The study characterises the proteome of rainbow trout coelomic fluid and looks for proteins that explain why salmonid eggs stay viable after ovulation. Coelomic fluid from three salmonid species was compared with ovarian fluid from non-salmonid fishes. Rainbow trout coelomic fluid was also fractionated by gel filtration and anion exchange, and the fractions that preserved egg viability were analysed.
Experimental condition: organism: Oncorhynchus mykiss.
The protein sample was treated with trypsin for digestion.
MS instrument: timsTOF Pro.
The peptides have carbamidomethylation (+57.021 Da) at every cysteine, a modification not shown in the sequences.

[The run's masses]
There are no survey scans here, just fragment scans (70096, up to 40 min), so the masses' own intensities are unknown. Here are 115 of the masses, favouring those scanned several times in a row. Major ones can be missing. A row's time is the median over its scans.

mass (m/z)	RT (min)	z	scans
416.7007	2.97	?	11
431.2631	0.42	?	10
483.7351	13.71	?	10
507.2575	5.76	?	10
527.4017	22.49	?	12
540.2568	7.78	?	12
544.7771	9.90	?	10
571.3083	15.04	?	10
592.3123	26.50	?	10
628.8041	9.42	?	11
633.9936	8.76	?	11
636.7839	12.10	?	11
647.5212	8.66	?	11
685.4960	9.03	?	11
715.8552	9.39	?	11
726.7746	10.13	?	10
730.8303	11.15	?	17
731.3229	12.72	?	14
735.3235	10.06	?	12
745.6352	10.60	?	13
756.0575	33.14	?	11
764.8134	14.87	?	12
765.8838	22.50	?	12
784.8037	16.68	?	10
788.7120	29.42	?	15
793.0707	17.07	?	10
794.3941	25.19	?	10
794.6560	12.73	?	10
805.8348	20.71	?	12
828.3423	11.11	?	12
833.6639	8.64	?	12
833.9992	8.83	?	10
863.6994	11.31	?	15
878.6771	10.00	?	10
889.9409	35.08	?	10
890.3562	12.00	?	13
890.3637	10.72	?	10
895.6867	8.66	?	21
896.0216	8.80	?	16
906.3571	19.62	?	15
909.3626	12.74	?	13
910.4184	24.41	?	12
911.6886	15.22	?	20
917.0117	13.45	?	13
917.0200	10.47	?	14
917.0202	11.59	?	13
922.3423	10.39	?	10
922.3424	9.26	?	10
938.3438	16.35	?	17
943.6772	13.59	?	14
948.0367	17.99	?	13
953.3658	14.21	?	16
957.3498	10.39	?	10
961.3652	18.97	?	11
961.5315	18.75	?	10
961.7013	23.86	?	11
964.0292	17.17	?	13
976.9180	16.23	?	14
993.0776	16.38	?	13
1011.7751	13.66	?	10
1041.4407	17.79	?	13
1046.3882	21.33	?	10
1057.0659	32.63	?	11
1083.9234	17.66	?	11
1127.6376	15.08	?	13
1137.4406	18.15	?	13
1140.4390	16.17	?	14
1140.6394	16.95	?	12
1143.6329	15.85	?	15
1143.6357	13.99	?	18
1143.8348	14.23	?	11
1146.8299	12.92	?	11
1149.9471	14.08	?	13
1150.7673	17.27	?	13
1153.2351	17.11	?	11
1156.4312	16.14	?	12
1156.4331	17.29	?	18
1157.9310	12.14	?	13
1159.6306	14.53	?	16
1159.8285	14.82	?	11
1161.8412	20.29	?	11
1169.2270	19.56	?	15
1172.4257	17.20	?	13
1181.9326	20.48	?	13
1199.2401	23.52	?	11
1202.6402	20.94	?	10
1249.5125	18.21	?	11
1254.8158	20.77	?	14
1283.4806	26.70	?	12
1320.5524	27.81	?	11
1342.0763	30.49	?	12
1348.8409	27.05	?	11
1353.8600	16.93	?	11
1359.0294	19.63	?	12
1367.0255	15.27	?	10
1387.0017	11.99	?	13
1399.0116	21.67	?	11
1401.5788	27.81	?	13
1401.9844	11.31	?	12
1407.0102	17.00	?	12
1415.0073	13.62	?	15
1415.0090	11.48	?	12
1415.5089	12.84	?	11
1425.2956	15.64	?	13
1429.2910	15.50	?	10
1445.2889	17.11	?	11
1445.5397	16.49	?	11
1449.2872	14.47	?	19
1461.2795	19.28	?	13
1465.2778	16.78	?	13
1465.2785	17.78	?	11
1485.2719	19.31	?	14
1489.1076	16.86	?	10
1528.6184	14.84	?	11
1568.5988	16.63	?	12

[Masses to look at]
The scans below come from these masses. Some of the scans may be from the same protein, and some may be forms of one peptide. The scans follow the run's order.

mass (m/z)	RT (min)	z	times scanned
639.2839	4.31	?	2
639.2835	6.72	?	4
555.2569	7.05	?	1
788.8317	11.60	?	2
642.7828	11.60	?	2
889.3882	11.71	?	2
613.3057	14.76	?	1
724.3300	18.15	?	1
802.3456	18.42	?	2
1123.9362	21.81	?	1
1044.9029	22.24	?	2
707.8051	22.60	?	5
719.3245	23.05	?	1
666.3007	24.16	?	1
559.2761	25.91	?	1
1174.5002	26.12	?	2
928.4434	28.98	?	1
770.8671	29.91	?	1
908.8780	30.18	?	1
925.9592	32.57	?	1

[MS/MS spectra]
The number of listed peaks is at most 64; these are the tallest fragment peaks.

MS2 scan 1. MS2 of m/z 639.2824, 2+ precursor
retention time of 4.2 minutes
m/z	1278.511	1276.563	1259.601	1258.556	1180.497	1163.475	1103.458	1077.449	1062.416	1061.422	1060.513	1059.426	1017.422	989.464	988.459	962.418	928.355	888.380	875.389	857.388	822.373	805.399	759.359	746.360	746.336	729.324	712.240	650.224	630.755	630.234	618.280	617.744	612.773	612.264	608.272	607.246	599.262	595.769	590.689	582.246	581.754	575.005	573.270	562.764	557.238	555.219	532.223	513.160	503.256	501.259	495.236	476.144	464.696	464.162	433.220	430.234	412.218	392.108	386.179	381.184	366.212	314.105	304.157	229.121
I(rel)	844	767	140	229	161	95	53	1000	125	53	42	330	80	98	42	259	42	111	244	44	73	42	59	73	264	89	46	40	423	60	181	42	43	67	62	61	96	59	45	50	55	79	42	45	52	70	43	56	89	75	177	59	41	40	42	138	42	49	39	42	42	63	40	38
First choice: SLDSEQDAQER - 99%
From: Secretogranin-3 (A0A8K9VCT0, Oncorhynchus mykiss)
Explained peaks: 1077.45: y9, 1059.43: y9-H2O, 746.34: y6, 962.42: y8, 875.39: y7, 618.28: y5, 729.32: y6-NH3, 503.26: y4, 595.77: y10++, 1103.46: b10, 857.39: y7-H2O, 532.22: b5, 304.16: y2

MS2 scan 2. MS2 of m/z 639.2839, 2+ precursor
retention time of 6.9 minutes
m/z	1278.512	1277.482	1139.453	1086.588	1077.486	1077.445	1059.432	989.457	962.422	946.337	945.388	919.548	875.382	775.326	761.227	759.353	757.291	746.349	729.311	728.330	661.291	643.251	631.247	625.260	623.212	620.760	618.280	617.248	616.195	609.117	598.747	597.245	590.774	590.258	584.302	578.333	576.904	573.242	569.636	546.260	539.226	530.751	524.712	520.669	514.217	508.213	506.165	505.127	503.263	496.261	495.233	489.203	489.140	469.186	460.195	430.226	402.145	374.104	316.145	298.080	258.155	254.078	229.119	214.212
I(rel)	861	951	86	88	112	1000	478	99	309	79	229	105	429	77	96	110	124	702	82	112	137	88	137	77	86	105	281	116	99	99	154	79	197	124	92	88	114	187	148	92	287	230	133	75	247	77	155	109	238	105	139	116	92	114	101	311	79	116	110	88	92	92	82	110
Same precursor as scan 1, but 3 min later. The peaks in common include that scan's y4, y5, y6, y7, y8 and y9.
First choice: SLDSEQDAQER - 99%
From: Secretogranin-3 (A0A8K9VCT0, Oncorhynchus mykiss)
Explained peaks: 1077.45: y9, 746.35: y6, 1059.43: y9-H2O, 875.38: y7, 962.42: y8, 539.23: y9++, 618.28: y5, 514.22: b5-H2O, 503.26: y4, 945.39: y8-NH3, 757.29: b7-H2O, 728.33: y6-H2O, 316.15: b3, 643.25: b6-NH3, 729.31: y6-NH3

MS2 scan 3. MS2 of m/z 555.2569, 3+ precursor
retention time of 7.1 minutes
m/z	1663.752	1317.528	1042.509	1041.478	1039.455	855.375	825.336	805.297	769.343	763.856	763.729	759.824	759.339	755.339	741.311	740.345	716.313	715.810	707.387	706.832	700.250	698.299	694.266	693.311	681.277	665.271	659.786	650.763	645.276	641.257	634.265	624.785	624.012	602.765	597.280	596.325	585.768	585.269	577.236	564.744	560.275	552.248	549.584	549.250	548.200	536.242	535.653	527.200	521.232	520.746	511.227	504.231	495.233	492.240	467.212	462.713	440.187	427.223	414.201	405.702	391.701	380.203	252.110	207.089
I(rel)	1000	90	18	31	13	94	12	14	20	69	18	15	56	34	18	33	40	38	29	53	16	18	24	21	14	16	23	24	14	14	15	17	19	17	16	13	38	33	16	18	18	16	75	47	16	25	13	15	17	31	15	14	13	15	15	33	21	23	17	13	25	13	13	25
First choice: HNKDEGKDDYDLSK - 99%
From: Secretogranin-3 (A0A8K9VCT0, Oncorhynchus mykiss)
Explained peaks: 1663.75: precursor, 855.38: y7, 1317.53: b11, 549.58: precursor-NH3+++, 763.86: y13++, 759.34: b13++, 706.83: y12++, 549.25: precursor-H2O+++, 716.31: b12++ isotope, 585.77: y10++ isotope, 715.81: b12++, 755.34: y13-NH3++, 462.71: b8++, 585.27: y10++, 740.35: y6, 520.75: y9++, 650.76: b11-NH3++, 492.24: y8++, 511.23: b9-H2O++, 634.27: y11-NH3++, 495.23: b4, 252.11: b2, 380.20: b3, 1039.46: b9

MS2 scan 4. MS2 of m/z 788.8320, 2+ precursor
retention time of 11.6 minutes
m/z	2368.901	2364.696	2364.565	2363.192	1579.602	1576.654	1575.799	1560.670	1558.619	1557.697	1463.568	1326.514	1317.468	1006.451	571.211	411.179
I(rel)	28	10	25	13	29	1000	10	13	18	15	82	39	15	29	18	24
First choice: IHCCPEGSTCDIK - 90%
From: Granulin a (LOC110486632, A0A8C7PZH9, Oncorhynchus mykiss)
Explained peaks: 1576.65: precursor, 1463.57: y12, 1326.51: y11, 1006.45: y9, 411.18: b3, 571.21: b4, 1317.47: b11

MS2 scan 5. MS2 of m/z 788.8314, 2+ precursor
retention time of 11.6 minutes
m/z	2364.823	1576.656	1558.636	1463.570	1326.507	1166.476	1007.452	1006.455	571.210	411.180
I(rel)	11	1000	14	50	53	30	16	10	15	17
The same precursor as scan 4 and at about the same time. Shared peaks include scan 4's b3, b4, y9, y11 and y12.
First choice: IHCCPEGSTCDIK - 90%
From: Granulin a (LOC110486632, A0A8C7PZH9, Oncorhynchus mykiss)
Explained peaks: 1576.66: precursor, 1326.51: y11, 1463.57: y12, 1166.48: y10, 411.18: b3, 571.21: b4, 1006.46: y9

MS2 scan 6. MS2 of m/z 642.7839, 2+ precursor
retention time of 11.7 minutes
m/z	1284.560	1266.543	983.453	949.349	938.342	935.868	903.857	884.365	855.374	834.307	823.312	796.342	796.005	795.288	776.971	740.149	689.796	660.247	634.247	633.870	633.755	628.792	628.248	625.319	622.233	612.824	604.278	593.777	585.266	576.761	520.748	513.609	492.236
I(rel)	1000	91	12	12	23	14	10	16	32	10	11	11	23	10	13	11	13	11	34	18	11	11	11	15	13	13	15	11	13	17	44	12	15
Compared with scan 3, this peptide measures about 379.20 Da lighter. Recurring here: scan 3's y7, y8++, y9++ and y10++. Moved by the same mass: scan 3's b9 to 660.25 (b6 here), b11 to 938.34 (b8 here).
First choice: DEGKDDYDLSK - 90%
From: Secretogranin-3 (A0A8K9VCT0, Oncorhynchus mykiss)
Explained peaks: 1284.56: precursor, 520.75: y9++, 855.37: y7, 938.34: b8, 576.76: y10-NH3++, 625.32: y5, 492.24: y8++, 585.27: y10++, 823.31: b7, 660.25: b6

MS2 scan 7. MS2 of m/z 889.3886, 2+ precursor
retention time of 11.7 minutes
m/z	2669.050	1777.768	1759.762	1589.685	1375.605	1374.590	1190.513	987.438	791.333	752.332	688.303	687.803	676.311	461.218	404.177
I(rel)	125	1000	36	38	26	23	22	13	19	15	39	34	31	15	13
First choice: STSQPSGDQVDTNPGCK - 90%
From: Mannose receptor, C type 1b (A0A8C7R9U8, Oncorhynchus mykiss)
Explained peaks: 1777.77: precursor, 688.30: y13++ isotope, 1589.69: y15, 687.80: y13++, 676.31: y6, 1375.61: y13 isotope, 1374.59: y13, 1190.51: y11, 791.33: y7, 461.22: y4, 404.18: b4, 987.44: b10

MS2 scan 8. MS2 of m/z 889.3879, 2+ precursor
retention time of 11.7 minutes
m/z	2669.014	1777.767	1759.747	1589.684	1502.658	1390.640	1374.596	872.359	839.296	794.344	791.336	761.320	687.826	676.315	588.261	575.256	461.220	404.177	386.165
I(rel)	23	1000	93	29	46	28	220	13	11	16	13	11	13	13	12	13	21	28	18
The same precursor as scan 7 and at about the same time. The peaks in common include that scan's b4, y4, y6, y7, y13 and y15.
First choice: STSQPSGDQVDTNPGCK - 99%
From: Mannose receptor, C type 1b (A0A8C7R9U8, Oncorhynchus mykiss)
Explained peaks: 1777.77: precursor, 1374.60: y13, 1502.66: y14, 1589.68: y15, 404.18: b4, 461.22: y4, 386.17: b4-H2O, 676.32: y6, 575.26: y5, 791.34: y7, 588.26: b6

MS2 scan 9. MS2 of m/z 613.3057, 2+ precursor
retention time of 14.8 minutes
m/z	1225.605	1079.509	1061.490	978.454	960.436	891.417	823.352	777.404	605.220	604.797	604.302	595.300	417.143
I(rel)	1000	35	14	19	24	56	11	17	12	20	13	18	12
First choice: RLVEDYDSTK - 90%
From: Secretogranin-3 (A0A8K9VCT0, Oncorhynchus mykiss)
Explained peaks: 1225.61: precursor, 891.42: b7, 1079.51: b9, 960.44: b8-H2O, 604.80: precursor-NH3++, 978.45: b8, 1061.49: b9-H2O, 604.30: precursor-H2O++

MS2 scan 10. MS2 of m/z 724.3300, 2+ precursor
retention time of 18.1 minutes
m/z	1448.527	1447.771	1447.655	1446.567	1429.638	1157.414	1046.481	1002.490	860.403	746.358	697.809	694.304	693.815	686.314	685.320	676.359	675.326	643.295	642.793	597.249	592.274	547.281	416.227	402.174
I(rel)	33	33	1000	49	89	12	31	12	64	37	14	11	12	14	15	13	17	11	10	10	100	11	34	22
First choice: YTHWNAQMPGSR - 99%
From: Mannose receptor, C type 1b (A0A8C7R9U8, Oncorhynchus mykiss)
Explained peaks: 1447.66: precursor, 592.27: y10++, 860.40: y8, 746.36: y7, 416.23: y4, 1046.48: y9, 402.17: b3, 675.33: y6, 643.30: y11++ isotope, 642.79: y11++

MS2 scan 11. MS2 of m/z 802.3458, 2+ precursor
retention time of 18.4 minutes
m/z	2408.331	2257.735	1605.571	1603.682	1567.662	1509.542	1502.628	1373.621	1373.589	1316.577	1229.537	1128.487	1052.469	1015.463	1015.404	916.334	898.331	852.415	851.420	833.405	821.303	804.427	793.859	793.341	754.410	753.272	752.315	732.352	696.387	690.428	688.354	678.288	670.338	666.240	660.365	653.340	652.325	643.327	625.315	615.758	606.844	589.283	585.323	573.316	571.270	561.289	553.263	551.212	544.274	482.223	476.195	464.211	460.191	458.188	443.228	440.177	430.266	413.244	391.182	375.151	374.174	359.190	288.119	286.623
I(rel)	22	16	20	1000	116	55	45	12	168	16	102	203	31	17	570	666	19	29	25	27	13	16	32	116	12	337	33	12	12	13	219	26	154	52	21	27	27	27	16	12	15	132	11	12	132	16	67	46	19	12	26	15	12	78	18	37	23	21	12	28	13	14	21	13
First choice: TEGSTLVYSDCDEK - 99%
From: Mannose receptor, C type 1b (A0A8C7R9U8, Oncorhynchus mykiss)
Explained peaks: 1603.68: precursor, 916.33: y7, 1015.40: y8, 753.27: y6, 688.35: b7, 1128.49: y9, 1373.59: y12, 670.34: b7-H2O, 589.28: b6, 571.27: b6-H2O, 793.34: precursor-H2O++, 1229.54: y10, 458.19: b5-H2O, 666.24: y5, 551.21: y4, 1502.63: y13, 375.15: b4, 833.41: b8-H2O, 476.20: b5, 678.29: y12-H2O++, 851.42: b8, 288.12: b3, 898.33: y7-H2O, 561.29: a6, 1316.58: y11, 359.19: int GSTL, 391.18: y3

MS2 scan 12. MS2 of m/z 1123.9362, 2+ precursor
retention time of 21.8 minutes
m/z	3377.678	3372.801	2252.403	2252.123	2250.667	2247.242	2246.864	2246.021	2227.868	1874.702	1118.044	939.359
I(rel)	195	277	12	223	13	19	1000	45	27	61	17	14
First choice: TGDVPCDESTACLDGTTCCK - 60%
From: Granulin a (LOC110486632, A0A8C7PZH9, Oncorhynchus mykiss), if the peptide is right
Explained peaks: 2246.86: precursor, 1874.70: y16

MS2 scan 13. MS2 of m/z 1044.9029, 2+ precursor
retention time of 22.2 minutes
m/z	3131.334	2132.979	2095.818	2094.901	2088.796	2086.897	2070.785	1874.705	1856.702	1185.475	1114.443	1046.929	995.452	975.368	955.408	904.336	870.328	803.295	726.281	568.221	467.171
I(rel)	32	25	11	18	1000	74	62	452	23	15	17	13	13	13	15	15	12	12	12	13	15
First choice: DVPCDESTACLDGTTCCK - 90%
From: Granulin a (LOC110486632, A0A8C7PZH9, Oncorhynchus mykiss)
Explained peaks: 2088.80: precursor, 1874.71: y16, 1856.70: y16-H2O, 1114.44: y9, 904.34: b8, 467.17: y3, 1185.48: y10, 568.22: y4, 975.37: b9, 726.28: y6, 803.30: b7

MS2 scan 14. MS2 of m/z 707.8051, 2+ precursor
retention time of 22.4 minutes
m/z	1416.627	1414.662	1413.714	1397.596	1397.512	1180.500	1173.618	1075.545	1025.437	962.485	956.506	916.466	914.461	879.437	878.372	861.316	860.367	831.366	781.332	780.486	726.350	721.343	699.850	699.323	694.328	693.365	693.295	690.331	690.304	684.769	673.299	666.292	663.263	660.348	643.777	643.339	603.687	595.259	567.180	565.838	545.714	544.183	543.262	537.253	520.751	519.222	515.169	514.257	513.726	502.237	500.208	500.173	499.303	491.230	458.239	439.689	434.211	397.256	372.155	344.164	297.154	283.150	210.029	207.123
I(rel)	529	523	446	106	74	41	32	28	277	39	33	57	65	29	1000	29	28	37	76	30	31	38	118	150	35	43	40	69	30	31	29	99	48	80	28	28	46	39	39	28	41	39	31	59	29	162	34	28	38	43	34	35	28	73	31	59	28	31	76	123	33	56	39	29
First choice: EPYFPDESDSTK - 90%
From: Secretogranin-3 (A0A8K9VCT0, Oncorhynchus mykiss)
Explained peaks: 878.37: b7, 1025.44: y9, 519.22: b4-H2O, 666.29: y6, 372.16: b3-H2O, 781.33: y7, 537.25: y5, 439.69: y8++, 860.37: y8-H2O

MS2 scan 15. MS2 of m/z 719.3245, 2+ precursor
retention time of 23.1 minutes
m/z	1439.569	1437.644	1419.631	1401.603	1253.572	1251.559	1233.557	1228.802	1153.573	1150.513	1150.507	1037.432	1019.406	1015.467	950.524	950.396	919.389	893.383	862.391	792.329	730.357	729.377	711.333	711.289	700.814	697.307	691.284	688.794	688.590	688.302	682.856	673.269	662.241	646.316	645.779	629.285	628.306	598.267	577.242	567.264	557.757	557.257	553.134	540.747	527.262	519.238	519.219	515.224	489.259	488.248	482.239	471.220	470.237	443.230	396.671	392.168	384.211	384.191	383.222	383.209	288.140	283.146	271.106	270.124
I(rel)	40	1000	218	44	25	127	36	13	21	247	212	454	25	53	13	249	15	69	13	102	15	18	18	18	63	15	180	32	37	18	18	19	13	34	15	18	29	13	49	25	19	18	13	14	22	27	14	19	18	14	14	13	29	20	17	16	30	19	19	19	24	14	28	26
First choice: WTISGTTDGPCSR - 99%
From: Mannose receptor, C type 1b (A0A8C7R9U8, Oncorhynchus mykiss)
Explained peaks: 1437.64: precursor, 1037.43: y10, 950.40: y9, 1150.51: y11, 691.28: y6, 1251.56: y12, 792.33: y7, 893.38: y8, 1233.56: y12-H2O, 646.32: b6, 470.24: b4-H2O, 628.31: b6-H2O, 519.24: y4, 270.12: b2-H2O, 1019.41: y10-H2O, 288.14: b2, 527.26: b5-H2O, 673.27: y6-H2O, 383.21: b3-H2O, 396.67: y7++, 488.25: b4, 519.22: y10++, 862.39: b8

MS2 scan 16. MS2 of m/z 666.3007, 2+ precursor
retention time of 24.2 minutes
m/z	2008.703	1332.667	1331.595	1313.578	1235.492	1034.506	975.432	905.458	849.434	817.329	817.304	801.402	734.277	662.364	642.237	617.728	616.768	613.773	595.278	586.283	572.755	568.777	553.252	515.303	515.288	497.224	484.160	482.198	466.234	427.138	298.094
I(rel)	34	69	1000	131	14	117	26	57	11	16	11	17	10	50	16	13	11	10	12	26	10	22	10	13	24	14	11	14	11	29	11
First choice: CHEGWFPVGSR - 99%
From: Mannose receptor, C type 1b (A0A8C7R9U8, Oncorhynchus mykiss)
Explained peaks: 1331.60: precursor, 1034.51: y9, 905.46: y8, 662.36: y6, 427.14: b3, 586.28: y10++, 515.29: y5, 817.30: b6, 484.16: b4, 298.09: b2

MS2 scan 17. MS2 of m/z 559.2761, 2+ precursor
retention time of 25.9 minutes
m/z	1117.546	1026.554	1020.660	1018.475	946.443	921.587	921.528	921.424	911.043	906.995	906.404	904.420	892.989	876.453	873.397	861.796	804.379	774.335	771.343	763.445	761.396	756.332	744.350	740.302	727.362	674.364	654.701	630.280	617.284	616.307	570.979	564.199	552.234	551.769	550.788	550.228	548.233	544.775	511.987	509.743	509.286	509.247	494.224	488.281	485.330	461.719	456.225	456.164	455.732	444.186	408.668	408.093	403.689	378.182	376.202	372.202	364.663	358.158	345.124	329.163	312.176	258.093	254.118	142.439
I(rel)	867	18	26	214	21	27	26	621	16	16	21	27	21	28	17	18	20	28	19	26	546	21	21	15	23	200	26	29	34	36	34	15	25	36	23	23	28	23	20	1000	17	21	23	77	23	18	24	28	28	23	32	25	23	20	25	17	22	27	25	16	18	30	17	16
First choice: VPCSWLEAR - 99%
From: Mannose receptor, C type 1b (A0A8C7R9U8, Oncorhynchus mykiss)
Explained peaks: 509.74: y8++, 1117.55: precursor, 921.42: y7, 761.40: y6, 1018.48: y8, 674.36: y5, 488.28: y4, 258.09: int PC, 630.28: b5, 345.12: int PCS, 444.19: b4, 372.20: y6-H2O++, 329.16: a3

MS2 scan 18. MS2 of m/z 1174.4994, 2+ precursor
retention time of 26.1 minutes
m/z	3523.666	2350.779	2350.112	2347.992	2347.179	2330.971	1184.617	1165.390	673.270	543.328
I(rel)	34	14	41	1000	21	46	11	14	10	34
First choice: CNQAAQTCDDPSGSPSEPWLK - 60%
From: Granulin a (LOC110486632, A0A8C7PZH9, Oncorhynchus mykiss), if the peptide is right
Explained peaks: 2347.99: precursor, 543.33: y4, 1184.62: y11, 673.27: b6

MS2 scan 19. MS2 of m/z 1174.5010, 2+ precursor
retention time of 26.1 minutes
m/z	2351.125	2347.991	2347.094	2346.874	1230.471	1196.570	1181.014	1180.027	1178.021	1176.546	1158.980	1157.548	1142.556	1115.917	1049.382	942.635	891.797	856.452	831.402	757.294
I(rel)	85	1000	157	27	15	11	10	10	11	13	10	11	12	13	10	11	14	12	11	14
First choice: CNQAAQTCDDPSGSPSEPWLK - 60%
From: Granulin a (LOC110486632, A0A8C7PZH9, Oncorhynchus mykiss), if the peptide is right
Explained peaks: 2347.99: precursor, 757.29: b7-NH3, 856.45: y7, 1049.38: b9

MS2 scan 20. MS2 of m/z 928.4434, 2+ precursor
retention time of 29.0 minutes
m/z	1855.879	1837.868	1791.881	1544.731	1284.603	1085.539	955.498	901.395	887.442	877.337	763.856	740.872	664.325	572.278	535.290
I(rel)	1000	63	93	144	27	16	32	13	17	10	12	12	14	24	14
First choice: no confident match

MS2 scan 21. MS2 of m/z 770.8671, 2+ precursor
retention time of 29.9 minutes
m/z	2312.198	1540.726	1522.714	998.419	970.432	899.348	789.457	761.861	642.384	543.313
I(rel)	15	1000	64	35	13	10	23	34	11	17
First choice: HGSFCYFVGPEIK - 90%
From: Mannose receptor, C type 1b (A0A8C7R9U8, Oncorhynchus mykiss)
Explained peaks: 1540.73: precursor, 998.42: b8, 761.86: precursor-H2O++, 789.46: y7, 543.31: y5, 642.38: y6, 899.35: b7

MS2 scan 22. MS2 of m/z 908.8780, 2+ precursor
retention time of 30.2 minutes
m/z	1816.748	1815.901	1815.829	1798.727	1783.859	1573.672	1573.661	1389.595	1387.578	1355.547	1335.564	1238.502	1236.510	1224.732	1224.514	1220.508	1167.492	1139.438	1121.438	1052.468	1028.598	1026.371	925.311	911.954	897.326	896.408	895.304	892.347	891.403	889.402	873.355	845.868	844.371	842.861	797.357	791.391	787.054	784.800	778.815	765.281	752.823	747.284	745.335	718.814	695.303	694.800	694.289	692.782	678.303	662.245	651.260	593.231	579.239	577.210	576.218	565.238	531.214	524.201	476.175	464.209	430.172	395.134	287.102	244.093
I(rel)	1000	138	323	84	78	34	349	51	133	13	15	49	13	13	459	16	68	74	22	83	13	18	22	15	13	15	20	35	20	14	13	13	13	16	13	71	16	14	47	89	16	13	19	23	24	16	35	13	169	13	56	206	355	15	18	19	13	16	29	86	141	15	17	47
First choice: DQWYGDCTLVDSSDR - 99%
From: a variant or close relative of Mannose receptor, C type 1b (A0A8C7R9U8, Oncorhynchus mykiss)
Explained peaks: 1816.75: precursor, 1224.51: y11, 579.24: y5, 1573.66: y13, 593.23: b4, 678.30: y6, 430.17: b3, 1387.58: y12, 765.28: b6, 464.21: y4, 1052.47: y9, 1139.44: b9, 791.39: y7, 1167.49: y10, 1238.50: b10, 244.09: b2, 778.82: y13-NH3++, 694.29: y12++, 1121.44: b9-H2O, 925.31: b7, 565.24: a4, 1026.37: b8, 576.22: b4-NH3, 842.86: y14-NH3++, 1220.51: b10-H2O, 747.28: b6-H2O

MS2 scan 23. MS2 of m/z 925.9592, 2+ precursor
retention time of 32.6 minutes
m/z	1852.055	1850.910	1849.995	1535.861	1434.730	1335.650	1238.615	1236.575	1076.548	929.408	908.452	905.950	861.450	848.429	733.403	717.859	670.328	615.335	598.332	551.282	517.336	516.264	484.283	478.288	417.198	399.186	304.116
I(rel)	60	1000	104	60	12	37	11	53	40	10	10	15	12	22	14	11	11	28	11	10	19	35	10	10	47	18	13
First choice: (ac)-SSSLVVCEVDESLKEK - 99%
From: ADF-H domain-containing protein (GSONMT00024845001, A0A060XGJ2, Oncorhynchus mykiss)
Explained peaks: 1850.91: precursor, 1236.58: y10, 417.20: b4, 1076.55: y9, 1335.65: y11, 516.26: b5, 615.34: b6, 848.43: y7, 517.34: y4, 399.19: b4-H2O, 733.40: y6, 304.12: b3, 861.45: y15++, 1434.73: y12, 717.86: y12++

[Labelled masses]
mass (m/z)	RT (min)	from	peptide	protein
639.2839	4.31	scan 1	SLDSEQDAQER	Secretogranin-3 (A0A8K9VCT0)
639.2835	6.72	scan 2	SLDSEQDAQER	Secretogranin-3 (A0A8K9VCT0)
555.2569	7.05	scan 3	HNKDEGKDDYDLSK	Secretogranin-3 (A0A8K9VCT0)
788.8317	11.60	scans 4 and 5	IHCCPEGSTCDIK	Granulin a (A0A8C7PZH9)
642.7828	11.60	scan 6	DEGKDDYDLSK	Secretogranin-3 (A0A8K9VCT0)
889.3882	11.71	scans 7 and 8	STSQPSGDQVDTNPGCK	Mannose receptor, C type 1b (A0A8C7R9U8)
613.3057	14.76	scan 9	RLVEDYDSTK	Secretogranin-3 (A0A8K9VCT0)
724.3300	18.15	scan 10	YTHWNAQMPGSR	Mannose receptor, C type 1b (A0A8C7R9U8)
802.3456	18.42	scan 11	TEGSTLVYSDCDEK	Mannose receptor, C type 1b (A0A8C7R9U8)
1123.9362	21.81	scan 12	TGDVPCDESTACLDGTTCCK (uncertain)	Granulin a (A0A8C7PZH9), if the peptide is right
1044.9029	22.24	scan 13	DVPCDESTACLDGTTCCK	Granulin a (A0A8C7PZH9)
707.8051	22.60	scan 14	EPYFPDESDSTK	Secretogranin-3 (A0A8K9VCT0)
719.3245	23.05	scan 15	WTISGTTDGPCSR	Mannose receptor, C type 1b (A0A8C7R9U8)
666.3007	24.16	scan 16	CHEGWFPVGSR	Mannose receptor, C type 1b (A0A8C7R9U8)
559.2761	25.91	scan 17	VPCSWLEAR	Mannose receptor, C type 1b (A0A8C7R9U8)
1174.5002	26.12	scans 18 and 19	CNQAAQTCDDPSGSPSEPWLK (uncertain)	Granulin a (A0A8C7PZH9), if the peptide is right
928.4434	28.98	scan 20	no label	-
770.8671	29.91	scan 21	HGSFCYFVGPEIK	Mannose receptor, C type 1b (A0A8C7R9U8)
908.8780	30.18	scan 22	DQWYGDCTLVDSSDR	a variant or close relative of Mannose receptor, C type 1b (A0A8C7R9U8)
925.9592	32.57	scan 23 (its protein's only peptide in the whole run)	(ac)-SSSLVVCEVDESLKEK	ADF-H domain-containing protein (A0A060XGJ2) (rests on one peptide)

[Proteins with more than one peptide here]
- Scans 1, 2, 3, 6, 9 and 14: 5 peptides of Secretogranin-3 (A0A8K9VCT0, Oncorhynchus mykiss). These scans cover residues 41-52, 55-64, 232-242 and 359-372 of its 405 residues.
- Scans 4, 5 and 13: 2 peptides of Granulin a (LOC110486632, A0A8C7PZH9, Oncorhynchus mykiss). These scans cover residues 208-220 and 286-303 of its 899 residues. Scans 12, 18 and 19 may belong here too.
- Scans 7, 8, 10, 11, 15, 16, 17, 21 and 22: 8 peptides of Mannose receptor, C type 1b (A0A8C7R9U8, Oncorhynchus mykiss) or of its close relatives.